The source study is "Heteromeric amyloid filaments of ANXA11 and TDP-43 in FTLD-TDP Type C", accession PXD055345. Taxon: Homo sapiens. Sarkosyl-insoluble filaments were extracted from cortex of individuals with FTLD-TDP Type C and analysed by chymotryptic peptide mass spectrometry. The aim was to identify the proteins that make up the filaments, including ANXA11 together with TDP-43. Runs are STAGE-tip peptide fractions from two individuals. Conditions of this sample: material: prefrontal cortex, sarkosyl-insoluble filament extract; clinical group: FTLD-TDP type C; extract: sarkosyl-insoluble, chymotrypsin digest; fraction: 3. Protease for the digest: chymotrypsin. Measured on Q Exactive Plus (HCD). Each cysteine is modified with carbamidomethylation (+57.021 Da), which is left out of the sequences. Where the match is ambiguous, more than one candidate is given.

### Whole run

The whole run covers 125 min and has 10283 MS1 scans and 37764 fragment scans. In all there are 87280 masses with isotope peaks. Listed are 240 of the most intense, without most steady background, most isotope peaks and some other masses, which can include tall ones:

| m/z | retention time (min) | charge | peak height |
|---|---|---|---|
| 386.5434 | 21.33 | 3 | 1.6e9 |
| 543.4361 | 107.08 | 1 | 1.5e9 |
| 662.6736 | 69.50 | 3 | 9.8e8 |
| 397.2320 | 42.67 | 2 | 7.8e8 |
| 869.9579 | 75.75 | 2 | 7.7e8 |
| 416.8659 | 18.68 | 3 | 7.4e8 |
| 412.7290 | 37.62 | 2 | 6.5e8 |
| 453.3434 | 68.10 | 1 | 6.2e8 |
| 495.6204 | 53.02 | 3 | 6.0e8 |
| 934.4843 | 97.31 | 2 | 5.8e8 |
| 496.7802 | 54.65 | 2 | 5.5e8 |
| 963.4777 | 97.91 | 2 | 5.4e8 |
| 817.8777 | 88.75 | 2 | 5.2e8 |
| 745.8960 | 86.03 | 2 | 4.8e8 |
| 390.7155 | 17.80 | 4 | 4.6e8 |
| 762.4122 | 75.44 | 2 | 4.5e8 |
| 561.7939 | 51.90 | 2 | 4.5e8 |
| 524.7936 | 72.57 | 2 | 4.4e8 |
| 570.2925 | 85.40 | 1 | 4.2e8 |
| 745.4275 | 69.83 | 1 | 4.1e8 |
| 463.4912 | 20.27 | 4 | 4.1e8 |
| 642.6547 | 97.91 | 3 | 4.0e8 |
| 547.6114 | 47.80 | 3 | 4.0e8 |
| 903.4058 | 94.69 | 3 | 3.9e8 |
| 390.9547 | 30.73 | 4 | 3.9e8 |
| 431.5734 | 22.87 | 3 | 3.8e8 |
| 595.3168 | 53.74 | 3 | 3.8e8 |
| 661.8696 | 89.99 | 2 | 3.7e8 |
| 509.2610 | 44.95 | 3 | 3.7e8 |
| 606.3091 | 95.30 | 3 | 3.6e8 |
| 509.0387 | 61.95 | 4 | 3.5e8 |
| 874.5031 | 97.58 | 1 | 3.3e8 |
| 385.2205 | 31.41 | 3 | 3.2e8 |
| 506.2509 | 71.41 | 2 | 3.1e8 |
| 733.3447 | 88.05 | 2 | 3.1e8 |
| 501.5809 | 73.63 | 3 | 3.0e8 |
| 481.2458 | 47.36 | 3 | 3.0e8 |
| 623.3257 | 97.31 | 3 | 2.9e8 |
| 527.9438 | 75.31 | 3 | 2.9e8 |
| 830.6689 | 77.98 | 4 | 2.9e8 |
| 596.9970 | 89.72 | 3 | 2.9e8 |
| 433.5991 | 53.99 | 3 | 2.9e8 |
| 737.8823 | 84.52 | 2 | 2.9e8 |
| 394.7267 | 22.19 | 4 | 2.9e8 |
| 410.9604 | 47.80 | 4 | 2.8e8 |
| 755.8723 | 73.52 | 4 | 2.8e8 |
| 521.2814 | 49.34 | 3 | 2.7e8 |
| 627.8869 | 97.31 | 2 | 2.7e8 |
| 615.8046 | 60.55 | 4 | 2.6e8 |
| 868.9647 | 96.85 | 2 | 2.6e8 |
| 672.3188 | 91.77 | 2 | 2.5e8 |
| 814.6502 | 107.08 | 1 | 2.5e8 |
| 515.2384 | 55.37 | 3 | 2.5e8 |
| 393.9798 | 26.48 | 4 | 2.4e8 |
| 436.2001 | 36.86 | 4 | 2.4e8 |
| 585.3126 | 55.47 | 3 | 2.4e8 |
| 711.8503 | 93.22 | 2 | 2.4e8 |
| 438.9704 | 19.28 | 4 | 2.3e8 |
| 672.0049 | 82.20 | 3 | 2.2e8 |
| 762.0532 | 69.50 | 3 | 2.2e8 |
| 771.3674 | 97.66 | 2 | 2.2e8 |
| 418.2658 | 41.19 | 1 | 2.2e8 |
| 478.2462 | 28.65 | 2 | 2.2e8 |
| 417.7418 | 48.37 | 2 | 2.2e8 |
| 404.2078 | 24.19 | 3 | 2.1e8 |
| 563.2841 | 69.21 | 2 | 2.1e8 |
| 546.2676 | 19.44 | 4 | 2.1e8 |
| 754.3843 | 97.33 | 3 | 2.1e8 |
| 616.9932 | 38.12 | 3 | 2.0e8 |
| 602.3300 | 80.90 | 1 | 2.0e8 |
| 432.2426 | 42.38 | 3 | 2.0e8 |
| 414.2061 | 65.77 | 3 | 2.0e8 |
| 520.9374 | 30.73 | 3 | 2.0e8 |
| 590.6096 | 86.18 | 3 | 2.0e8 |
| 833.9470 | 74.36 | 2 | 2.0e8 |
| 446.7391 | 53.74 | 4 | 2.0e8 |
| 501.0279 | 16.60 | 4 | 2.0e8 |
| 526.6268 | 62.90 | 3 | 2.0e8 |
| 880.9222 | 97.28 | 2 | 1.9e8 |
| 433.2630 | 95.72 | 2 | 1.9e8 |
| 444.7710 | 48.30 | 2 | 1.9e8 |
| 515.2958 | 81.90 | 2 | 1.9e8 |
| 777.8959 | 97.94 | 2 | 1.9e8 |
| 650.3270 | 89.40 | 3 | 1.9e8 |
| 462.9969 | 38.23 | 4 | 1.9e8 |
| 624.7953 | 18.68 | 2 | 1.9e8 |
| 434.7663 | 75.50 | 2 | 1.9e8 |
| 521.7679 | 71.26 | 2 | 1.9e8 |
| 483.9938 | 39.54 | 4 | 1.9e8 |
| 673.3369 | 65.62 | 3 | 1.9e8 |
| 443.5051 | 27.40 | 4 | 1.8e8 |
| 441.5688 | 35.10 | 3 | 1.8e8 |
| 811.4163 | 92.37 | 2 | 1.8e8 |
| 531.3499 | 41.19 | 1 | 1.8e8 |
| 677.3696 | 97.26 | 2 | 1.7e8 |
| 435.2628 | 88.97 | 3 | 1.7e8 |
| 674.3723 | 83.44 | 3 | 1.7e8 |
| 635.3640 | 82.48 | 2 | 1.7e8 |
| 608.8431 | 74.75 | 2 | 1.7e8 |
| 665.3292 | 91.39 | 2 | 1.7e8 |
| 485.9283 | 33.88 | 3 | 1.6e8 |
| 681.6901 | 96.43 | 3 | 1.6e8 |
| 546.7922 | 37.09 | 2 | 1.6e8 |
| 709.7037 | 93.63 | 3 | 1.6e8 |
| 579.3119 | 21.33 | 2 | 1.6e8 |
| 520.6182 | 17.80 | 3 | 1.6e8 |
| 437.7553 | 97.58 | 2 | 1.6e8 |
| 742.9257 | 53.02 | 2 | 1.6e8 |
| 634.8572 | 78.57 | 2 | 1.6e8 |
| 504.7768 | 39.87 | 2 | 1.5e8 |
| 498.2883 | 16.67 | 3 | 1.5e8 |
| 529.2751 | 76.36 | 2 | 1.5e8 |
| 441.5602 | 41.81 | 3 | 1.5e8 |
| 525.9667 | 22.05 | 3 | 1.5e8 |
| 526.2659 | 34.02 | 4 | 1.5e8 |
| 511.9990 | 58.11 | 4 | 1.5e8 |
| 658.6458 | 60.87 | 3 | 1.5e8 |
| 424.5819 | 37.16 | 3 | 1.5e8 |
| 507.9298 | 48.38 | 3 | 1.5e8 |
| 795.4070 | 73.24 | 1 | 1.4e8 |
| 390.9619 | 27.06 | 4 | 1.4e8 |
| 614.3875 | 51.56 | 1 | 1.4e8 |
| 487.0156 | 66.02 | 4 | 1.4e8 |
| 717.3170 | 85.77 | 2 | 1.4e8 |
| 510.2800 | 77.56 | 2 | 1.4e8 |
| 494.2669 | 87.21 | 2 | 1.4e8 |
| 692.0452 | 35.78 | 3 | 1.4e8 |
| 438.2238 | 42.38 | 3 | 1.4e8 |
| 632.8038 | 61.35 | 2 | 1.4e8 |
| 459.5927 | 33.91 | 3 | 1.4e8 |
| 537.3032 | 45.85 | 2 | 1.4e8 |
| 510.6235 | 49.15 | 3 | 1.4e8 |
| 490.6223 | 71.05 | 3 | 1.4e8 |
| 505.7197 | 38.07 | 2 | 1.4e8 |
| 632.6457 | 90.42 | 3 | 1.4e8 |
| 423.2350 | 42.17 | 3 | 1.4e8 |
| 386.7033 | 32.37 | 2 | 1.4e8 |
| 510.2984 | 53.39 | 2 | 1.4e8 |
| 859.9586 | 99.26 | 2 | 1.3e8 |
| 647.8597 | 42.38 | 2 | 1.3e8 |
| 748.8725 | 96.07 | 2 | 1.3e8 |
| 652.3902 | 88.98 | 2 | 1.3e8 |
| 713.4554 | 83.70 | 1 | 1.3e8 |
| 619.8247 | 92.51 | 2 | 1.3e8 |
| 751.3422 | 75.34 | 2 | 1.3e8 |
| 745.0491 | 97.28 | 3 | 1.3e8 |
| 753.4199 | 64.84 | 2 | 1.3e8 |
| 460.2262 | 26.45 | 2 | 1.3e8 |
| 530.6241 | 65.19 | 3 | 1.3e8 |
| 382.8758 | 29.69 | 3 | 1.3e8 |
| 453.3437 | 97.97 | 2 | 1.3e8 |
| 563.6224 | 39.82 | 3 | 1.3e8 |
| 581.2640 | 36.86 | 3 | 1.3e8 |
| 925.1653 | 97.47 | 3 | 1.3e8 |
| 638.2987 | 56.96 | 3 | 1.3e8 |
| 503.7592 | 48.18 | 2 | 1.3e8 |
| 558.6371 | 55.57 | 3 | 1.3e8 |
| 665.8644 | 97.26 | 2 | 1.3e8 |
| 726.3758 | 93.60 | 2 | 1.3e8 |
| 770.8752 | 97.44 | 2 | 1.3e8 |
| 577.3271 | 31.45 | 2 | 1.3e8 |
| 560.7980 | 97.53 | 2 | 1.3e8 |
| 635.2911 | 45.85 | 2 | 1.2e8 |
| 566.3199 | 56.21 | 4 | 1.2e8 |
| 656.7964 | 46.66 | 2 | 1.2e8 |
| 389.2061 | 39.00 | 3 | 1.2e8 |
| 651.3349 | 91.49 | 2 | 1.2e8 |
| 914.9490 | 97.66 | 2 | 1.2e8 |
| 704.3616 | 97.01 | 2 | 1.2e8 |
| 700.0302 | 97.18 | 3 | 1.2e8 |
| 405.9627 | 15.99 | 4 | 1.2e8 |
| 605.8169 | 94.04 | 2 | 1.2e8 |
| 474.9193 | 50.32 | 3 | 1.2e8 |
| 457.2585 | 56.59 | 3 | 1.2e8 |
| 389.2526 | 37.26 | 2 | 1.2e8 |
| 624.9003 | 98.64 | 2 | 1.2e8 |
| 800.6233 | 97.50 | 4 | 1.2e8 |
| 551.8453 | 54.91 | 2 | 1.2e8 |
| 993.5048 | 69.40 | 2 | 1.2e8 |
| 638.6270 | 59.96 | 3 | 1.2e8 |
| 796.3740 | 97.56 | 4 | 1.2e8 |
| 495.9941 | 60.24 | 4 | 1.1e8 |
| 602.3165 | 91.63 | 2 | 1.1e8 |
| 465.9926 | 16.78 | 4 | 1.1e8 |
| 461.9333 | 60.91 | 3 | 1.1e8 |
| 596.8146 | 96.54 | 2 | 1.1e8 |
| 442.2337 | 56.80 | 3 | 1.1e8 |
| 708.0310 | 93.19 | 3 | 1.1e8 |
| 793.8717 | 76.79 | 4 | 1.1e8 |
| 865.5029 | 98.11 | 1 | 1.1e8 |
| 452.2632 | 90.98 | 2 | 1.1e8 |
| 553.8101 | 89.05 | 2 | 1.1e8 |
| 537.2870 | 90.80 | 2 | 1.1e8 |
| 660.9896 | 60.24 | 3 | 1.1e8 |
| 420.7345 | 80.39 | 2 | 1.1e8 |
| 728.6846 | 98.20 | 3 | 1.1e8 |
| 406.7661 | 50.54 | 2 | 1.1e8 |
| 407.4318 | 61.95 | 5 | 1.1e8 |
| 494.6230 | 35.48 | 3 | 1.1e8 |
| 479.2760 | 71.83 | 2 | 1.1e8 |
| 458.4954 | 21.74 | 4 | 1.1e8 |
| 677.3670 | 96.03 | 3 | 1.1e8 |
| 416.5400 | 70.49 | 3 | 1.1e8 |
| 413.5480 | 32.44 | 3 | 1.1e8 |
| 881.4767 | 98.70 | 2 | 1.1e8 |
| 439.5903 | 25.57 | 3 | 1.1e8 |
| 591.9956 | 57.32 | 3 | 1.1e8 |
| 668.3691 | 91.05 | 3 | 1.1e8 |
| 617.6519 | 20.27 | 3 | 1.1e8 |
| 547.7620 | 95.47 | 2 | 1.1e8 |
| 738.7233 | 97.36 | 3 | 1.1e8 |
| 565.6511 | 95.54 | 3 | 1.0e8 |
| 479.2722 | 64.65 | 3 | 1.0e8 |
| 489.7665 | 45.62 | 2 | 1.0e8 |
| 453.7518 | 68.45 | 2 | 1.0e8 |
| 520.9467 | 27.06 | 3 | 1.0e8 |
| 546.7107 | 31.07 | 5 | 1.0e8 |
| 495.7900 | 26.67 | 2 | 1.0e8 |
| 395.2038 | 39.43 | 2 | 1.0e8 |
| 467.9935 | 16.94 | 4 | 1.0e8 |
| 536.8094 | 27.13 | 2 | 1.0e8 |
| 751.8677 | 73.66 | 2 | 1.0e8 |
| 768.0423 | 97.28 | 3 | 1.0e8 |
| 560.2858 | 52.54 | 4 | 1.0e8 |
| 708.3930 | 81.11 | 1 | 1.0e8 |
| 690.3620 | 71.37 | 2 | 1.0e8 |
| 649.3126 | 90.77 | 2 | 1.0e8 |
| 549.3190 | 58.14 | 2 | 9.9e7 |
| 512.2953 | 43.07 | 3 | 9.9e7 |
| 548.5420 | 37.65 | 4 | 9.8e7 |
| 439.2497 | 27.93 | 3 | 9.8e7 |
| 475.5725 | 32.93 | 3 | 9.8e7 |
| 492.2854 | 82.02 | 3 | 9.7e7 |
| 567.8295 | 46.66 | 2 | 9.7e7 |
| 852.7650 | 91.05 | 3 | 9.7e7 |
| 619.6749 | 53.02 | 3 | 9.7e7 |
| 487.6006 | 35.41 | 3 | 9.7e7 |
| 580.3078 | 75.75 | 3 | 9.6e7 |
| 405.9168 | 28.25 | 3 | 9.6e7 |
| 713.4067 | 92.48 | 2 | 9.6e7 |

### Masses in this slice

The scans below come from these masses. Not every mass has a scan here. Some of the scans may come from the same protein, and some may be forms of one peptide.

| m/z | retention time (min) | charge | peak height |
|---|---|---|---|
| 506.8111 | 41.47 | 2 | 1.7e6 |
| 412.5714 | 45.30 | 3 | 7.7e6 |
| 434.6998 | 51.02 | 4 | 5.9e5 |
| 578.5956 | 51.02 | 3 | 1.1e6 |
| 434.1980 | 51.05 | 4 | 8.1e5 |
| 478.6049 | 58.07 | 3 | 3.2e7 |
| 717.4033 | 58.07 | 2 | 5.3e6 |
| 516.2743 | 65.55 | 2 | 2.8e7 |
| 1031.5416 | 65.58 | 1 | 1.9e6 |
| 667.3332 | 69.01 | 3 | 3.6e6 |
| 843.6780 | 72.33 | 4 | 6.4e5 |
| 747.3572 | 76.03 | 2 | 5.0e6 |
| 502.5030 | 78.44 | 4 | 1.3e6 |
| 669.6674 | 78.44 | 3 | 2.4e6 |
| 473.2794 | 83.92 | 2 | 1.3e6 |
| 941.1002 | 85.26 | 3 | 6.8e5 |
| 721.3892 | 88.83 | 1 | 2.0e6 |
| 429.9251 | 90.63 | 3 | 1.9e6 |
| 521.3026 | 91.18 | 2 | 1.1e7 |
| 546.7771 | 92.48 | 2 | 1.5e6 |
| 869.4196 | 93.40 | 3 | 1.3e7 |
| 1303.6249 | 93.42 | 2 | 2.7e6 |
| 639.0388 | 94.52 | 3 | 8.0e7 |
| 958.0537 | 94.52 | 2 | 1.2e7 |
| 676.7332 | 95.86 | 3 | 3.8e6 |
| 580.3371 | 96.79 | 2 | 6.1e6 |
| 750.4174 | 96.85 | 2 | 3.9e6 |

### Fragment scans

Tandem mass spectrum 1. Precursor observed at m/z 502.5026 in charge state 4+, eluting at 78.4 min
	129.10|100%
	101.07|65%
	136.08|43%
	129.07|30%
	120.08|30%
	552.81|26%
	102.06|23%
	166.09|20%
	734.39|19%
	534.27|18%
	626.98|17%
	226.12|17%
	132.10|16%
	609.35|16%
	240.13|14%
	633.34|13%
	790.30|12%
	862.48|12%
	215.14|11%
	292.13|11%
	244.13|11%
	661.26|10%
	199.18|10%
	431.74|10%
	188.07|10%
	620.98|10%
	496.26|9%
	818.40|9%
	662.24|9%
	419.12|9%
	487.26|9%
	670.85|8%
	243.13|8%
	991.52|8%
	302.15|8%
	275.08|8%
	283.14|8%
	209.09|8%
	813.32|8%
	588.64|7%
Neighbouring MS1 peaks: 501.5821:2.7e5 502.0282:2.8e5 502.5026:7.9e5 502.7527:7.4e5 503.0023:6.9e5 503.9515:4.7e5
Top hit: GADKCEELLEKTVKNCL
Confidence in the match: high, 99%
Other possibilities: none found
Source protein: Core histone macro-H2A.1 (MACROH2A1, O75367)
Identified fragments: 101.07 = a2, 102.06 = immonium E, 129.07 = b2, 132.10 = y1, 215.14 = int EL-28, 243.13 = int EL, 244.13 = int DK, 275.08 = int NC, 292.13 = y2, 419.12 = int CEE, 431.74 = y7^2+, 487.26 = y8-18^2+, 496.26 = y8^2+, 534.27 = y4, 552.81 = y9^2+, 588.64 = y14^3+, 609.35 = y10^2+, 626.98 = y15^3+, 633.34 = y5, 661.26 = b6, 734.39 = y6, 790.30 = b7, 818.40 = y13^2+, 862.48 = y7, 991.52 = y8

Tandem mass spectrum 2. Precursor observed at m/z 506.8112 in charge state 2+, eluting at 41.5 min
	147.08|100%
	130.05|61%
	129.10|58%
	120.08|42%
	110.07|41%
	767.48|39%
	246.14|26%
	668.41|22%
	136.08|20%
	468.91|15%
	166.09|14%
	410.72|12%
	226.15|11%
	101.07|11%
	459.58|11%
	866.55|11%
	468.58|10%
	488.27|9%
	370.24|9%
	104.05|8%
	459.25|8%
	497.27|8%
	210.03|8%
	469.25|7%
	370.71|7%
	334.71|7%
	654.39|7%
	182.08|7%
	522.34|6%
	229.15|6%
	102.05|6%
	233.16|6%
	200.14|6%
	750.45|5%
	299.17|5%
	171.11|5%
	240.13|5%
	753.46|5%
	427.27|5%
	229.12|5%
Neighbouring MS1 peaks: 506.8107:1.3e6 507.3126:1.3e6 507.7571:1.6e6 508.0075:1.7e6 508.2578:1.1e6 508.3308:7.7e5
Top hit: LGQKLQVVQ
Confidence in the match: high, 99%
Other possibilities: none found
Source protein: Core histone macro-H2A.1 (MACROH2A1, O75367)
Identified fragments: 101.07 = immonium Q, 130.05 = y1-17, 147.08 = y1, 171.11 = b2, 229.12 = y2-17, 246.14 = y2, 299.17 = b3, 334.71 = b6^2+, 370.24 = int QKL, 427.27 = b4, 522.34 = b5-18, 668.41 = b6, 750.45 = b7-17, 767.48 = b7

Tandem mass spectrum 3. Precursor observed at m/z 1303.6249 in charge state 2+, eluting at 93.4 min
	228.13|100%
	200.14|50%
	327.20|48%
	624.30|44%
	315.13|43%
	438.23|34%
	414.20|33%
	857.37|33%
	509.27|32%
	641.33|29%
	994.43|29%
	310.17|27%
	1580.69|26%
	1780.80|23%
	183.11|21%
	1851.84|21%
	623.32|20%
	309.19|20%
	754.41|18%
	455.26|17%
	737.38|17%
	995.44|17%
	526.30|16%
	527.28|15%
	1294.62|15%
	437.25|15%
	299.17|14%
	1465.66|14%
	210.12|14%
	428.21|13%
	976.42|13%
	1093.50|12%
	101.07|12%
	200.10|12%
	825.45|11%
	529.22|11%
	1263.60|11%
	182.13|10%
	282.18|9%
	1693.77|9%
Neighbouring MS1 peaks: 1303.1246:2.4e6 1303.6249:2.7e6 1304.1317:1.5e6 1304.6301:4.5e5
Top hit: QVVQADIASIDSDAVVHPTNTDFY as its M+1 isotope
Confidence in the match: high, 99%
Other possibilities: none found
Source protein: Core histone macro-H2A.1 (MACROH2A1, O75367)
Identified fragments: 101.07 = a1, 200.10 = int QA, 200.14 = a2, 210.12 = b2-18, 228.13 = b2, 299.17 = int VQA, 309.19 = b3-18, 310.17 = b3-17, 315.13 = int QAD, 327.20 = b3, 414.20 = int VQAD, 428.21 = int QADI, 437.25 = b4-18, 438.23 = b4-17, 455.26 = b4, 509.27 = b5-17, 526.30 = b5, 529.22 = int PTNTD, 623.32 = b6-18, 624.30 = b6-17, 641.33 = b6, 737.38 = b7-17, 754.41 = b7, 825.45 = b8, 857.37 = y7, 976.42 = y8-18, 994.43 = y8, 1093.50 = y9, 1263.60 = y11, 1465.66 = y13, 1580.69 = y14, 1693.77 = y15, 1780.80 = y16, 1851.84 = y17

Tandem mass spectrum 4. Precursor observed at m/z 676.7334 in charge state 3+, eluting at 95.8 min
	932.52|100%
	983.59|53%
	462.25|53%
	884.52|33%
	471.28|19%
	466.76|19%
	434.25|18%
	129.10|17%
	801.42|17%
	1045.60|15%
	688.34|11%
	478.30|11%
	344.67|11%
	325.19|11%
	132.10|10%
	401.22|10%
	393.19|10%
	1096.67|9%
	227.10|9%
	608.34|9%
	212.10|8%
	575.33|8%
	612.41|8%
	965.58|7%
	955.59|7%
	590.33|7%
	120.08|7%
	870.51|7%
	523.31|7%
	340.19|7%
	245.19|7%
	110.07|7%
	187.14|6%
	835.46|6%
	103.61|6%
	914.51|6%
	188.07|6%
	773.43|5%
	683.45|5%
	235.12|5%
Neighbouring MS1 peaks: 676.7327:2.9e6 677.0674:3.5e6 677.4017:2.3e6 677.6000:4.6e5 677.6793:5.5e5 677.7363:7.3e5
Top hit: LKGVTIASGGVLPNIHPELL
Confidence in the match: high, 99%
Other possibilities: none found
Source protein: Core histone macro-H2A.1 (MACROH2A1, O75367)
Identified fragments: 110.07 = immonium H, 132.10 = y1, 212.10 = int PN, 227.10 = int PE, 235.12 = int HP, 245.19 = y2, 325.19 = int LPN, 340.19 = int PEL, 434.25 = b10-17^2+, 462.25 = int PNIH, 466.76 = y8^2+, 471.28 = y4, 523.31 = y9^2+, 590.33 = y5-18, 608.34 = y5, 612.41 = b6, 683.45 = b7, 688.34 = int PNIHPE, 835.46 = y7, 884.52 = b10, 914.51 = y8-18, 932.52 = y8, 955.59 = a11, 965.58 = b11-18, 983.59 = b11, 1045.60 = y9, 1096.67 = b12

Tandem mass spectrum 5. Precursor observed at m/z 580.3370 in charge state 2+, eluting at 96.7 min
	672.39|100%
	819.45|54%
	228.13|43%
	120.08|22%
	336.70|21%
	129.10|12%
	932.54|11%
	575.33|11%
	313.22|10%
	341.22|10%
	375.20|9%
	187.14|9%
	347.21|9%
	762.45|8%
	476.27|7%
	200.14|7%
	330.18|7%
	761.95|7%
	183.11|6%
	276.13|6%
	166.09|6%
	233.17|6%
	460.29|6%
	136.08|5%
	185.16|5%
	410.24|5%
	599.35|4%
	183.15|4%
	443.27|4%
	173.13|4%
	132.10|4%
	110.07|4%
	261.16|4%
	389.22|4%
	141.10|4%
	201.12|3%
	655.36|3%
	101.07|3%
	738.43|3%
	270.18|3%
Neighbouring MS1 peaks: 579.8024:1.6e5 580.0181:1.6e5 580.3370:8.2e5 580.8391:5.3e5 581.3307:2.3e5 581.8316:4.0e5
Top hit: AGVIFPVGRML
Confidence in the match: low, 60%
Other possibilities: AGVIFPVGRLM (low, 40%)
Source protein: Core histone macro-H2A.1 (MACROH2A1, O75367), if the peptide is right
Identified fragments (first sequence): 101.07 = a2, 120.08 = immonium F, 132.10 = y1, 200.14 = a3, 228.13 = b3, 233.17 = int IF-28, 261.16 = int IF, 270.18 = int GVI, 313.22 = a4, 336.70 = y6^2+, 341.22 = b4, 476.27 = y4, 575.33 = y5, 655.36 = y6-17, 672.39 = y6, 819.45 = y7, 932.54 = y8

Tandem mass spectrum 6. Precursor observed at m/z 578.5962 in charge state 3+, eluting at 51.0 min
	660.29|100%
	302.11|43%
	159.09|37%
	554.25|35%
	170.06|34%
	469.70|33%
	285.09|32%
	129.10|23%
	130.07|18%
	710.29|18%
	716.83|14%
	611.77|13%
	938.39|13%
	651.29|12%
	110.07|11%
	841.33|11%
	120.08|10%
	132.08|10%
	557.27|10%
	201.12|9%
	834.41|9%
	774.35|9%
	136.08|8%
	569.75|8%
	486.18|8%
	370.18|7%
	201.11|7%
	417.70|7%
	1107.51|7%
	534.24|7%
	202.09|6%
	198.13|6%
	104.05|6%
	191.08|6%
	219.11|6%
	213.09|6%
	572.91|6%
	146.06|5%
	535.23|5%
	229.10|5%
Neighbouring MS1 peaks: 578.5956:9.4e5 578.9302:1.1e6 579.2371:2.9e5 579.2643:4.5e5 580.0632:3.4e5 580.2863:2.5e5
Top hit: WDIPDGTDCHRKAY
Confidence in the match: fairly high, 90%
Other possibilities: none found
Source protein: NADH dehydrogenase [ubiquinone] 1 alpha subcomplex subunit 11 (NDUFA11, Q86Y39)
Identified fragments: 110.07 = immonium H, 136.08 = immonium Y, 159.09 = immonium W, 213.09 = int PD, 302.11 = b2, 417.70 = y6^2+, 486.18 = int PDGTD, 554.25 = y9^2+, 572.91 = p-17^3+, 611.77 = y10^2+, 651.29 = y11-18^2+, 660.29 = y11^2+, 716.83 = y12^2+, 774.35 = y13^2+, 834.41 = y6, 1107.51 = y9

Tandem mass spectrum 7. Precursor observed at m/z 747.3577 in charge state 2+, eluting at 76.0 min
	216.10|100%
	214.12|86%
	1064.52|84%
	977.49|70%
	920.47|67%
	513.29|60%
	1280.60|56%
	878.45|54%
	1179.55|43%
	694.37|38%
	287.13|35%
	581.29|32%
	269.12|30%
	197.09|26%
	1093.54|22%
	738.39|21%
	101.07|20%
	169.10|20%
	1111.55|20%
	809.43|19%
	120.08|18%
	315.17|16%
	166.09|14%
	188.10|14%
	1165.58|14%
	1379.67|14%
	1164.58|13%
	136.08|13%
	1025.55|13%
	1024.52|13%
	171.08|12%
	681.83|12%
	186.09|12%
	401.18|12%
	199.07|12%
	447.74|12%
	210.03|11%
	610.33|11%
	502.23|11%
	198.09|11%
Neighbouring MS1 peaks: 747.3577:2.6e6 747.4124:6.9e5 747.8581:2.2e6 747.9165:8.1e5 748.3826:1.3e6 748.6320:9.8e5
Top hit: VNTDSGPELRCVF
Confidence in the match: high, 99%
Other possibilities: none found
Source protein: Synaptogyrin-3 (SYNGR3, O43761)
Identified fragments: 120.08 = immonium F, 166.09 = y1, 188.10 = int NT-28, 197.09 = b2-17, 198.09 = int NT-18, 214.12 = b2, 216.10 = int NT, 315.17 = b3, 581.29 = y4, 694.37 = y5, 920.47 = y7, 977.49 = y8, 1064.52 = y9, 1179.55 = y10, 1280.60 = y11

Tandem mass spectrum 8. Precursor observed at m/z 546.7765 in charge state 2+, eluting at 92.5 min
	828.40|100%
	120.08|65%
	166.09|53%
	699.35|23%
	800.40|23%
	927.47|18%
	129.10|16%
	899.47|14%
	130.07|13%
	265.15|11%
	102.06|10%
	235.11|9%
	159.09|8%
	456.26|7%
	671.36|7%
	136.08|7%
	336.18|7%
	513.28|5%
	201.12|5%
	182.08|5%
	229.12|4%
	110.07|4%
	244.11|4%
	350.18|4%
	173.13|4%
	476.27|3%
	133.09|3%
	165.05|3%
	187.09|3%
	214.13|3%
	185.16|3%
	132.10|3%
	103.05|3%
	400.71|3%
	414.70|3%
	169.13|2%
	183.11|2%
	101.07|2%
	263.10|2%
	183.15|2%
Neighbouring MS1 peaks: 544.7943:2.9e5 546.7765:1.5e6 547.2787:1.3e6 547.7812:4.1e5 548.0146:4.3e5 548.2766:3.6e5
Top hit: GRLEGWEVF
Confidence in the match: high, 99%
Other possibilities: none found
Source protein: NADH dehydrogenase [ubiquinone] 1 alpha subcomplex subunit 11 (NDUFA11, Q86Y39)
Identified fragments: 102.06 = immonium E, 120.08 = immonium F, 159.09 = immonium W, 166.09 = y1, 201.12 = int EV-28, 214.13 = b2, 229.12 = int EV, 244.11 = int GW, 265.15 = y2, 350.18 = b6^2+, 414.70 = b7^2+, 456.26 = b4, 513.28 = b5, 671.36 = a6, 699.35 = b6, 800.40 = a7, 828.40 = b7, 899.47 = a8, 927.47 = b8

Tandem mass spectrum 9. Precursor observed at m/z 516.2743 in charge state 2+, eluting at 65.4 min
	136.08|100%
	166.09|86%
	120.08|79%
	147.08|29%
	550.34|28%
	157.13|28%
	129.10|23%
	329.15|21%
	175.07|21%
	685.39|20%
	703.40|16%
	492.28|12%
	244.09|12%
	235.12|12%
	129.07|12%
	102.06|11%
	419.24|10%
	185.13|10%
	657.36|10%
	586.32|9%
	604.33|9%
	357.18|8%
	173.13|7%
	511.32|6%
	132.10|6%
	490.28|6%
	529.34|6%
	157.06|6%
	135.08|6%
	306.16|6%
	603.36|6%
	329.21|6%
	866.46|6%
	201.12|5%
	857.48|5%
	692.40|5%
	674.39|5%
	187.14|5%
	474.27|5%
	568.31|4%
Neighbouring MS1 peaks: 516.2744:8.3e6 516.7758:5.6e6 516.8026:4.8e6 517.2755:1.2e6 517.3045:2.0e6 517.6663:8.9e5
Top hit: SSSIKTVYF
Confidence in the match: high, 99%
Other possibilities: none found
Source protein: Core histone macro-H2A.1 (MACROH2A1, O75367)
Identified fragments: 120.08 = immonium F, 136.08 = immonium Y, 147.08 = a2, 157.06 = b2-18, 166.09 = y1, 173.13 = int SI-28, 175.07 = b2, 201.12 = int SI, 244.09 = b3-18, 329.15 = y2, 357.18 = b4-18, 492.28 = int KTVY, 586.32 = b6-18, 604.33 = b6, 657.36 = y5, 685.39 = b7-18, 703.40 = b7, 857.48 = y7, 866.46 = b8

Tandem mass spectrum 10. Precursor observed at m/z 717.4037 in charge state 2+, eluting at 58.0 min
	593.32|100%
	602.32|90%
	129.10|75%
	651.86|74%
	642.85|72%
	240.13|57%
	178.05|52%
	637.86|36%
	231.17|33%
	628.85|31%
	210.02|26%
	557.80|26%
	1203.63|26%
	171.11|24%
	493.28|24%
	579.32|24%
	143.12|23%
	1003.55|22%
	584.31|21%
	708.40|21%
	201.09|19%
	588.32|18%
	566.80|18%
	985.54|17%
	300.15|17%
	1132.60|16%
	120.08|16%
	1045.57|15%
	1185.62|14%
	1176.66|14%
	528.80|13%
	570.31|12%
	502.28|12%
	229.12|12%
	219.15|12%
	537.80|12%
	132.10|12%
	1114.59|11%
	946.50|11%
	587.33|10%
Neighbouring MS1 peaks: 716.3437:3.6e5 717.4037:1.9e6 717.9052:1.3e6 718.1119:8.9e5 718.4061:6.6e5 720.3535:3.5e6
Top hit: EKKGGKEFVEAVL
Confidence in the match: fairly high, 90%
Other possibilities: none found
Source protein: Core histone macro-H2A.1 (MACROH2A1, O75367)
Identified fragments: 120.08 = immonium F, 132.10 = y1, 143.12 = int AV-28, 171.11 = int AV, 201.09 = int EA, 229.12 = int VE, 231.17 = y2, 240.13 = b2-18, 300.15 = int VEA, 493.28 = b9-18^2+, 502.28 = b9^2+, 557.80 = b10-18^2+, 566.80 = b10^2+, 593.32 = b11-18^2+, 602.32 = b11^2+, 642.85 = b12-18^2+, 651.86 = b12^2+, 708.40 = p-18^2+, 985.54 = b9-18, 1003.55 = b9, 1114.59 = b10-18, 1132.60 = b10, 1176.66 = y11, 1185.62 = b11-18, 1203.63 = b11

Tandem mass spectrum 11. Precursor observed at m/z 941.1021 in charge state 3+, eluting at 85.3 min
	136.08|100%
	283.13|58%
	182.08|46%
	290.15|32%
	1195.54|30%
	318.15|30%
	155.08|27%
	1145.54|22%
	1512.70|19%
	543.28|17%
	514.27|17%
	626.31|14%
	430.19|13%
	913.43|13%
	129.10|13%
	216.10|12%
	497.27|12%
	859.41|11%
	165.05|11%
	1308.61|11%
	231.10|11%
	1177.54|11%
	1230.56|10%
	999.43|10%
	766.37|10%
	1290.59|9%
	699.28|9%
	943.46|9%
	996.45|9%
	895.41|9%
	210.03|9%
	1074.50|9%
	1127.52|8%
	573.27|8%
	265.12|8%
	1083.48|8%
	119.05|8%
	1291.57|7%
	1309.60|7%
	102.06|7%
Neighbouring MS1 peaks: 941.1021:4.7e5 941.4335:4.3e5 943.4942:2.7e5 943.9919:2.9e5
Top hit: ATEQLSTGASQAYPGYPVGSGVEGTETY as its M+1 isotope
Confidence in the match: fairly high, 90%
Other possibilities: none found
Source protein: Synaptogyrin-3 (SYNGR3, O43761)
Identified fragments: 102.06 = immonium E, 136.08 = immonium Y, 155.08 = b2-18, 182.08 = y1, 216.10 = int SQ, 231.10 = int TE, 265.12 = y2-18, 283.13 = y2, 318.15 = int YPG, 430.19 = b4, 497.27 = int PVGSGV, 514.27 = int PGYPV, 543.28 = b5, 699.28 = y6, 859.41 = b9, 999.43 = y10, 1074.50 = b11, 1127.52 = b12-18, 1145.54 = b12, 1177.54 = y12-18, 1195.54 = y12, 1290.59 = b13-18, 1291.57 = b13-17, 1308.61 = b13, 1512.70 = y15

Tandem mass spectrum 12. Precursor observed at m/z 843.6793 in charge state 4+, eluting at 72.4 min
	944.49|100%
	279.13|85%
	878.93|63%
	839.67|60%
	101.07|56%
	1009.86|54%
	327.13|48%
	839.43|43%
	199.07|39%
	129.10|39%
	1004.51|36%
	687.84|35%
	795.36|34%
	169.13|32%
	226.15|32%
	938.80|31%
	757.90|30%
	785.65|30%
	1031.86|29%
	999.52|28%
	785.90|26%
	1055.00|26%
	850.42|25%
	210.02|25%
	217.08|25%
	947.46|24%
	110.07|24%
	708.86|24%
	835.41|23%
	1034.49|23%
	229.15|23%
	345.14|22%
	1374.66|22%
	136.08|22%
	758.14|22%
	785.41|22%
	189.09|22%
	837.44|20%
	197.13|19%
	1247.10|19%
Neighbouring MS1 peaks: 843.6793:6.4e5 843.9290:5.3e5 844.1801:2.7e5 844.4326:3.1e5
Top hit: DTQPVPKLGEVVNTHGPVEPDKDNIRQEPY
Confidence in the match: fairly high, 90%
Other possibilities: none found
Source protein: Glycylpeptide N-tetradecanoyltransferase 1 (NMT1, P30419)
Identified fragments: 101.07 = immonium Q, 110.07 = immonium H, 136.08 = immonium Y, 169.13 = int PV-28, 189.09 = a2, 197.13 = int PV, 199.07 = b2-18, 217.08 = b2, 226.15 = int PK, 279.13 = y2, 327.13 = b3-18, 345.14 = b3, 687.84 = y11^2+, 839.43 = p-17^4+, 839.67 = p-17^4+ isotope, 850.42 = y14^2+, 878.93 = y15^2+, 944.49 = y25^3+, 947.46 = y16^2+, 999.52 = b19^2+, 1009.86 = y27^3+, 1031.86 = b28^3+, 1034.49 = y8, 1055.00 = y18^2+, 1247.10 = y22^2+, 1374.66 = y11

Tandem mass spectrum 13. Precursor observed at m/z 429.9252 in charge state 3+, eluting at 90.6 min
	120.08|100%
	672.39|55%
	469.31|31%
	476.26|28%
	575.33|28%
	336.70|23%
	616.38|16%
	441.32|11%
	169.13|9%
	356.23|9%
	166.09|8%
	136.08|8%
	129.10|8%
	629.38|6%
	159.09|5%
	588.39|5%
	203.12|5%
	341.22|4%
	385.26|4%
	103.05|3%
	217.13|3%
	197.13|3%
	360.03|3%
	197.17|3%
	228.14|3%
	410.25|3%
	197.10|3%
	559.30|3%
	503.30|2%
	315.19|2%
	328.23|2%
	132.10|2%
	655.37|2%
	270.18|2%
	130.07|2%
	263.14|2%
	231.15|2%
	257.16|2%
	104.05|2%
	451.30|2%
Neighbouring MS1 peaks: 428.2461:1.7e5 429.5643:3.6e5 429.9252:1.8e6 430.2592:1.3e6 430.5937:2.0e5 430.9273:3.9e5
Top hit: KAGVIFPVGRML
Confidence in the match: high, 99%
Other possibilities: none found
Source protein: Core histone macro-H2A.1 (MACROH2A1, O75367)
Identified fragments: 104.05 = immonium M, 120.08 = b3-18^2+, 132.10 = y1, 169.13 = int PV-28, 197.13 = int PV, 228.14 = int AGV, 257.16 = b3, 263.14 = y2, 270.18 = int GVI, 328.23 = a4, 336.70 = y6^2+, 341.22 = int AGVI, 356.23 = b4, 410.25 = int PVGR, 441.32 = a5, 451.30 = b5-18, 469.31 = b5, 476.26 = y4, 575.33 = y5, 588.39 = a6, 616.38 = b6, 655.37 = y6-17, 672.39 = y6

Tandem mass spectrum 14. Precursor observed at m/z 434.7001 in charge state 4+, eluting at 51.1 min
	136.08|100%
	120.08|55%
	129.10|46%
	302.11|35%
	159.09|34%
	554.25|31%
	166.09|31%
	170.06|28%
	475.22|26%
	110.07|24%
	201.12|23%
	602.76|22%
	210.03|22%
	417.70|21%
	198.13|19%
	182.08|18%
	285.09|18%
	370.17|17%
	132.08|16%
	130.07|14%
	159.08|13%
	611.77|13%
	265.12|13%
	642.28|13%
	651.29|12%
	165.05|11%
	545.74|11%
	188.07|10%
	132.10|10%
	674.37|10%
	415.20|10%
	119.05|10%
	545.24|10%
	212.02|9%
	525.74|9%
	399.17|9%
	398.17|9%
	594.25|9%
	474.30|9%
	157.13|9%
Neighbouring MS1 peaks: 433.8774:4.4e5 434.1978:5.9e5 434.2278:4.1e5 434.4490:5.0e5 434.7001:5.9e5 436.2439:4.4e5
Top hit: WDIPDGTDCHRKAY as its M+2 isotope
Confidence in the match: high, 99%
Other possibilities: none found
Source protein: NADH dehydrogenase [ubiquinone] 1 alpha subcomplex subunit 11 (NDUFA11, Q86Y39)
Identified fragments: 110.07 = immonium H, 136.08 = immonium Y, 159.08 = int GT, 159.09 = immonium W, 182.08 = y1, 302.11 = b2, 415.20 = b3, 417.70 = y6^2+, 475.22 = y7^2+, 525.74 = y8^2+, 545.24 = y9-18^2+, 545.74 = y9-17^2+, 554.25 = y9^2+, 602.76 = y10-18^2+, 611.77 = y10^2+, 651.29 = y11-18^2+, 674.37 = y5

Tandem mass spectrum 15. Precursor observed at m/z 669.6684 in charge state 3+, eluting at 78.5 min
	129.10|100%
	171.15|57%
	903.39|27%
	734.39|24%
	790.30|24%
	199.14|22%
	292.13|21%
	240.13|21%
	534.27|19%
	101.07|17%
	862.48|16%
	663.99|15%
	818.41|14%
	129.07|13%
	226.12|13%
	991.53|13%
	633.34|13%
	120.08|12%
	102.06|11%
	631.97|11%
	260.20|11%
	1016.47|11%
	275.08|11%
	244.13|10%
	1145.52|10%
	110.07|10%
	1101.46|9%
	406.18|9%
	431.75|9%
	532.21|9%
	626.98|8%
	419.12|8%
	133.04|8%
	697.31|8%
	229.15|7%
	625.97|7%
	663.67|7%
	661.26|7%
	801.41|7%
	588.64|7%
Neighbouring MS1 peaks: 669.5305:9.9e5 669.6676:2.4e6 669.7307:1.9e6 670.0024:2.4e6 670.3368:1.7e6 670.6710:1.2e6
The same neutral mass as scan 1, at another charge and at about the same time. The peaks in common include that scan's y5, y6, y7, y7^2+, y8, y13^2+, y14^3+ and y15^3+.
Top hit: GADKCEELLEKTVKNCL
Confidence in the match: high, 99%
Other possibilities: none found
Source protein: Core histone macro-H2A.1 (MACROH2A1, O75367)
Identified fragments: 101.07 = a2, 102.06 = immonium E, 129.07 = b2, 133.04 = immonium C(cam), 244.13 = int DK, 275.08 = int NC, 292.13 = y2, 406.18 = y3, 419.12 = int CEE, 431.75 = y7^2+, 532.21 = int CEEL, 534.27 = y4, 588.64 = y14^3+, 626.98 = y15^3+, 633.34 = y5, 661.26 = b6, 663.67 = p-18^3+, 663.99 = p-17^3+, 734.39 = y6, 790.30 = b7, 801.41 = b14^2+, 818.41 = y13^2+, 862.48 = y7, 903.39 = b8, 991.53 = y8, 1016.47 = b9, 1145.52 = b10

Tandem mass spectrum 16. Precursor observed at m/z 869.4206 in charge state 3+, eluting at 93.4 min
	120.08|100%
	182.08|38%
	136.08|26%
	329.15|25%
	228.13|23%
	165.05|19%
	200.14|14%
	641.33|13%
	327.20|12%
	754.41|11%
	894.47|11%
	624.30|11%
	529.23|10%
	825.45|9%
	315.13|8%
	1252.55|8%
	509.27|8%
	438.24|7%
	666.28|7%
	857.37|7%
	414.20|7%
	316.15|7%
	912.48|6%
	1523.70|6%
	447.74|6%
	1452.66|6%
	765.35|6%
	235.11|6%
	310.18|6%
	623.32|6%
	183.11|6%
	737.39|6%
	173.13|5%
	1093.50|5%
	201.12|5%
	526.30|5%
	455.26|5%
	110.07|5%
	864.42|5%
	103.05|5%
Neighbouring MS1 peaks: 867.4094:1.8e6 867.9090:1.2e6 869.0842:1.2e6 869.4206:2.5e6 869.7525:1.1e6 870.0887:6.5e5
Top hit: QVVQADIASIDSDAVVHPTNTDFY as its M+1 isotope
Confidence in the match: high, 99%
Other possibilities: none found
Source protein: Core histone macro-H2A.1 (MACROH2A1, O75367)
Identified fragments: 110.07 = immonium H, 120.08 = immonium F, 136.08 = immonium Y, 173.13 = int SI-28, 182.08 = y1, 183.11 = int SI-18, 200.14 = a2, 201.12 = int SI, 228.13 = b2, 310.18 = b3-17, 315.13 = int QAD, 316.15 = int SID, 327.20 = b3, 329.15 = y2, 414.20 = int VQAD, 438.24 = b4-17, 455.26 = b4, 509.27 = b5-17, 526.30 = b5, 529.23 = int PTNTD, 623.32 = b6-18, 624.30 = b6-17, 641.33 = b6, 737.39 = b7-17, 754.41 = b7, 825.45 = b8, 857.37 = y7, 894.47 = b9-18, 912.48 = b9, 1093.50 = y9

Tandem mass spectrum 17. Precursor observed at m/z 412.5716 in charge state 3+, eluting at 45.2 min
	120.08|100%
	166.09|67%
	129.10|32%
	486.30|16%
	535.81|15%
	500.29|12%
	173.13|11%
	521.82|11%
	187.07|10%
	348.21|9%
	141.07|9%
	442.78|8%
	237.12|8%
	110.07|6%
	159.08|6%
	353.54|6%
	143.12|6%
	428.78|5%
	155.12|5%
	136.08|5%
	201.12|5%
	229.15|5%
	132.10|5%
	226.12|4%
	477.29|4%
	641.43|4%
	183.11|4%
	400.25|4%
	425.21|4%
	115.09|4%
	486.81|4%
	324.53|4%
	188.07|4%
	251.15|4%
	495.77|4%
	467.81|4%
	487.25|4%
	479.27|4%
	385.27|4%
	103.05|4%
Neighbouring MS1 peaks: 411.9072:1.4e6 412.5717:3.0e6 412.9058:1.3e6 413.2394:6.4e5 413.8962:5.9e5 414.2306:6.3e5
Top hit: ADDKKLKSIAF
Confidence in the match: medium, 80%
Other possibilities: none found
Source protein: Core histone macro-H2A.1 (MACROH2A1, O75367), if the peptide is right
Identified fragments: 120.08 = immonium F, 159.08 = a2, 166.09 = y1, 173.13 = int SI-28, 183.11 = int SI-18, 187.07 = b2, 201.12 = int SI, 237.12 = y2, 467.81 = y8^2+, 500.29 = b9^2+, 535.81 = b10^2+

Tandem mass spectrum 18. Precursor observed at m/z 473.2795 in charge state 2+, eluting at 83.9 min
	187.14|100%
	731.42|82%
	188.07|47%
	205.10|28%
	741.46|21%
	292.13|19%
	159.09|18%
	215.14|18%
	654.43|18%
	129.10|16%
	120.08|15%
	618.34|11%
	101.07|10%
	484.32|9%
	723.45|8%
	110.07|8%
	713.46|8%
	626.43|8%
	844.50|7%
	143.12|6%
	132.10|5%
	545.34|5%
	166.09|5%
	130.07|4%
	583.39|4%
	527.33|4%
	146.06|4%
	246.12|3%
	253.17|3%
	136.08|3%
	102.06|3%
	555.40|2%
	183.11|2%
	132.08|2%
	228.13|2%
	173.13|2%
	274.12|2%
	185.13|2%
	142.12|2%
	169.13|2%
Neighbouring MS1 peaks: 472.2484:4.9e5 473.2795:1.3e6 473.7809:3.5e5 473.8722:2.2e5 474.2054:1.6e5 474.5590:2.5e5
Top hit: TLLRVASW
Confidence in the match: high, 99%
Other possibilities: none found
Source protein: Synaptogyrin-3 (SYNGR3, O43761)
Identified fragments: 159.09 = immonium W, 187.14 = a2, 205.10 = y1, 215.14 = b2, 274.12 = y2-18, 292.13 = y2, 484.32 = b4, 555.40 = a5, 583.39 = b5, 618.34 = y5, 626.43 = a6, 654.43 = b6, 713.46 = a7, 723.45 = b7-18, 731.42 = y6, 741.46 = b7, 844.50 = y7

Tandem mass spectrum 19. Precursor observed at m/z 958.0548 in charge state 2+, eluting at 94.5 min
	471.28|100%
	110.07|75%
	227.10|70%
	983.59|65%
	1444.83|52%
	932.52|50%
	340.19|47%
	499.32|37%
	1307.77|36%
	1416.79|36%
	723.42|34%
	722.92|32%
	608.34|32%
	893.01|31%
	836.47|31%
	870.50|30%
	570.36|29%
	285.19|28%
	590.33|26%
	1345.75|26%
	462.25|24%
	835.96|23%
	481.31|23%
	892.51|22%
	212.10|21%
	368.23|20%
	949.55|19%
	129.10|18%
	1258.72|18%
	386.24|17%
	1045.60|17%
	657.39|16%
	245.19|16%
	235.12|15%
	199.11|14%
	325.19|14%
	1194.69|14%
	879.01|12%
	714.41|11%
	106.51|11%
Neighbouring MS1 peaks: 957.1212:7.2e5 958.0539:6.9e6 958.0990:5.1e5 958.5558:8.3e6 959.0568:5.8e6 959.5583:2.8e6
Compared with scan 4, the neutral mass is about 113.08 Da lighter. Shared peaks include scan 4's y2, y4, y5, y8 and y9. Moved by the same mass: scan 4's b6 to 499.32 (b5 here), b7 to 570.36 (b6 here), b11 to 870.50 (b10 here), b12 to 983.59 (b11 here).
Top hit: KGVTIASGGVLPNIHPELL
Confidence in the match: high, 99%
Other possibilities: none found
Source protein: Core histone macro-H2A.1 (MACROH2A1, O75367)
Identified fragments: 110.07 = immonium H, 199.11 = int PE-28, 212.10 = int PN, 227.10 = int PE, 235.12 = int HP, 245.19 = y2, 285.19 = b3, 325.19 = int LPN, 340.19 = int PEL, 368.23 = b4-18, 386.24 = b4, 462.25 = int PNIH, 471.28 = y4, 481.31 = b5-18, 499.32 = b5, 570.36 = b6, 590.33 = y5-18, 608.34 = y5, 657.39 = b7, 714.41 = b8, 722.92 = b15^2+, 723.42 = b15^2+ isotope, 835.96 = b17^2+, 836.47 = b17^2+ isotope, 870.50 = b10, 892.51 = b18^2+, 893.01 = b18^2+ isotope, 932.52 = y8, 949.55 = p-17^2+, 983.59 = b11, 1045.60 = y9, 1194.69 = b13, 1258.72 = y12, 1307.77 = b14, 1345.75 = y13, 1416.79 = y14, 1444.83 = b15

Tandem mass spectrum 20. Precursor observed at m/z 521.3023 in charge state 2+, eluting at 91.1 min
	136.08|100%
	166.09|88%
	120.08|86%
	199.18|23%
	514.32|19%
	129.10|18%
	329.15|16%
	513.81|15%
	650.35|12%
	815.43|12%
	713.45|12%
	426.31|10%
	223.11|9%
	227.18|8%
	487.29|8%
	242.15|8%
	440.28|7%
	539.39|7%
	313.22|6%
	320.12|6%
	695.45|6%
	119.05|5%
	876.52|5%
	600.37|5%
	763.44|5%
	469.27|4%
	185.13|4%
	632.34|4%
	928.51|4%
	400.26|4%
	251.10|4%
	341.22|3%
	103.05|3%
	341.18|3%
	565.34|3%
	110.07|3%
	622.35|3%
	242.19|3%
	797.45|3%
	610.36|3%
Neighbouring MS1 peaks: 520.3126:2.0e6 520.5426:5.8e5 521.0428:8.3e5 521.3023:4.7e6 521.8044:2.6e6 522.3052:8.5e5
Top hit: ILKAISSYF
Confidence in the match: high, 99%
Other possibilities: none found
Source protein: Core histone macro-H2A.1 (MACROH2A1, O75367)
Identified fragments: 120.08 = immonium F, 136.08 = immonium Y, 166.09 = y1, 185.13 = int AI, 199.18 = a2, 223.11 = int SY-28, 227.18 = b2, 242.19 = int LK, 251.10 = int SY, 313.22 = int LKA, 329.15 = y2, 400.26 = int KAIS, 426.31 = b4, 539.39 = b5, 695.45 = b7-18, 713.45 = b7, 815.43 = y7, 876.52 = b8, 928.51 = y8

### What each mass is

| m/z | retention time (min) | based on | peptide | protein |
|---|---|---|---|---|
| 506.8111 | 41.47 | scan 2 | LGQKLQVVQ | MACROH2A1 |
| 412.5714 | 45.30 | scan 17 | ADDKKLKSIAF (uncertain) | MACROH2A1, if the peptide is right |
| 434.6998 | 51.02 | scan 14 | WDIPDGTDCHRKAY as its M+2 isotope | NDUFA11 |
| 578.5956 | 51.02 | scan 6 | WDIPDGTDCHRKAY | NDUFA11 |
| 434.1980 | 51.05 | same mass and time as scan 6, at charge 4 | WDIPDGTDCHRKAY | NDUFA11 |
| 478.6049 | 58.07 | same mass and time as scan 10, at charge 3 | EKKGGKEFVEAVL | MACROH2A1 |
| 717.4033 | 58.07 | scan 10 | EKKGGKEFVEAVL | MACROH2A1 |
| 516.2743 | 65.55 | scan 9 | SSSIKTVYF | MACROH2A1 |
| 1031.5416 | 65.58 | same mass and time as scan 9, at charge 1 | SSSIKTVYF | MACROH2A1 |
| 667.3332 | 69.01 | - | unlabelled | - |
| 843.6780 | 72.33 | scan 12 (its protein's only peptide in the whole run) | DTQPVPKLGEVVNTHGPVEPDKDNIRQEPY | NMT1 (rests on one peptide) |
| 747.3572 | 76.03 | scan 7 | VNTDSGPELRCVF | SYNGR3 |
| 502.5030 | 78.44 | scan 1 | GADKCEELLEKTVKNCL | MACROH2A1 |
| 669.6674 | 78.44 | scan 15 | GADKCEELLEKTVKNCL | MACROH2A1 |
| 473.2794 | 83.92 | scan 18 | TLLRVASW | SYNGR3 |
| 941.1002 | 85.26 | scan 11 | ATEQLSTGASQAYPGYPVGSGVEGTETY as its M+1 isotope | SYNGR3 |
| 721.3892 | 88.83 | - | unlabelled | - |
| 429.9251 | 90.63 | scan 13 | KAGVIFPVGRML | MACROH2A1 |
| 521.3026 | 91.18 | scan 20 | ILKAISSYF | MACROH2A1 |
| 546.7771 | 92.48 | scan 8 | GRLEGWEVF | NDUFA11 |
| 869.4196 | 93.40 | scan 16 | QVVQADIASIDSDAVVHPTNTDFY as its M+1 isotope | MACROH2A1 |
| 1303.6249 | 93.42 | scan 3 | QVVQADIASIDSDAVVHPTNTDFY as its M+1 isotope | MACROH2A1 |
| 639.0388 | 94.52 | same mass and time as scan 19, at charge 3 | KGVTIASGGVLPNIHPELL | MACROH2A1 |
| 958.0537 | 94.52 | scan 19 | KGVTIASGGVLPNIHPELL | MACROH2A1 |
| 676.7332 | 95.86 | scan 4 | LKGVTIASGGVLPNIHPELL | MACROH2A1 |
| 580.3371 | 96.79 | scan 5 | AGVIFPVGRML (uncertain) | MACROH2A1, if the peptide is right |
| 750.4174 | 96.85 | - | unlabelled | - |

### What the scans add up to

- Scans 1, 2, 3, 4, 9, 10, 13, 15, 16, 19 and 20: 9 peptides of Core histone macro-H2A.1 (MACROH2A1, O75367). These scans cover residues 18-29, 95-114, 193-221, 231-243, 279-295, 327-335 and 340-348 of its 369 residues. Scans 5 and 17 may belong here too.
- Scans 6, 8 and 14: 2 peptides of NADH dehydrogenase [ubiquinone] 1 alpha subcomplex subunit 11 (NDUFA11, Q86Y39). These scans cover residues 10-23 and 128-136 of its 141 residues.
- Scans 7, 11 and 18: 3 peptides of Synaptogyrin-3 (SYNGR3, O43761). These scans cover residues 26-33, 49-61 and 181-208 of its 229 residues.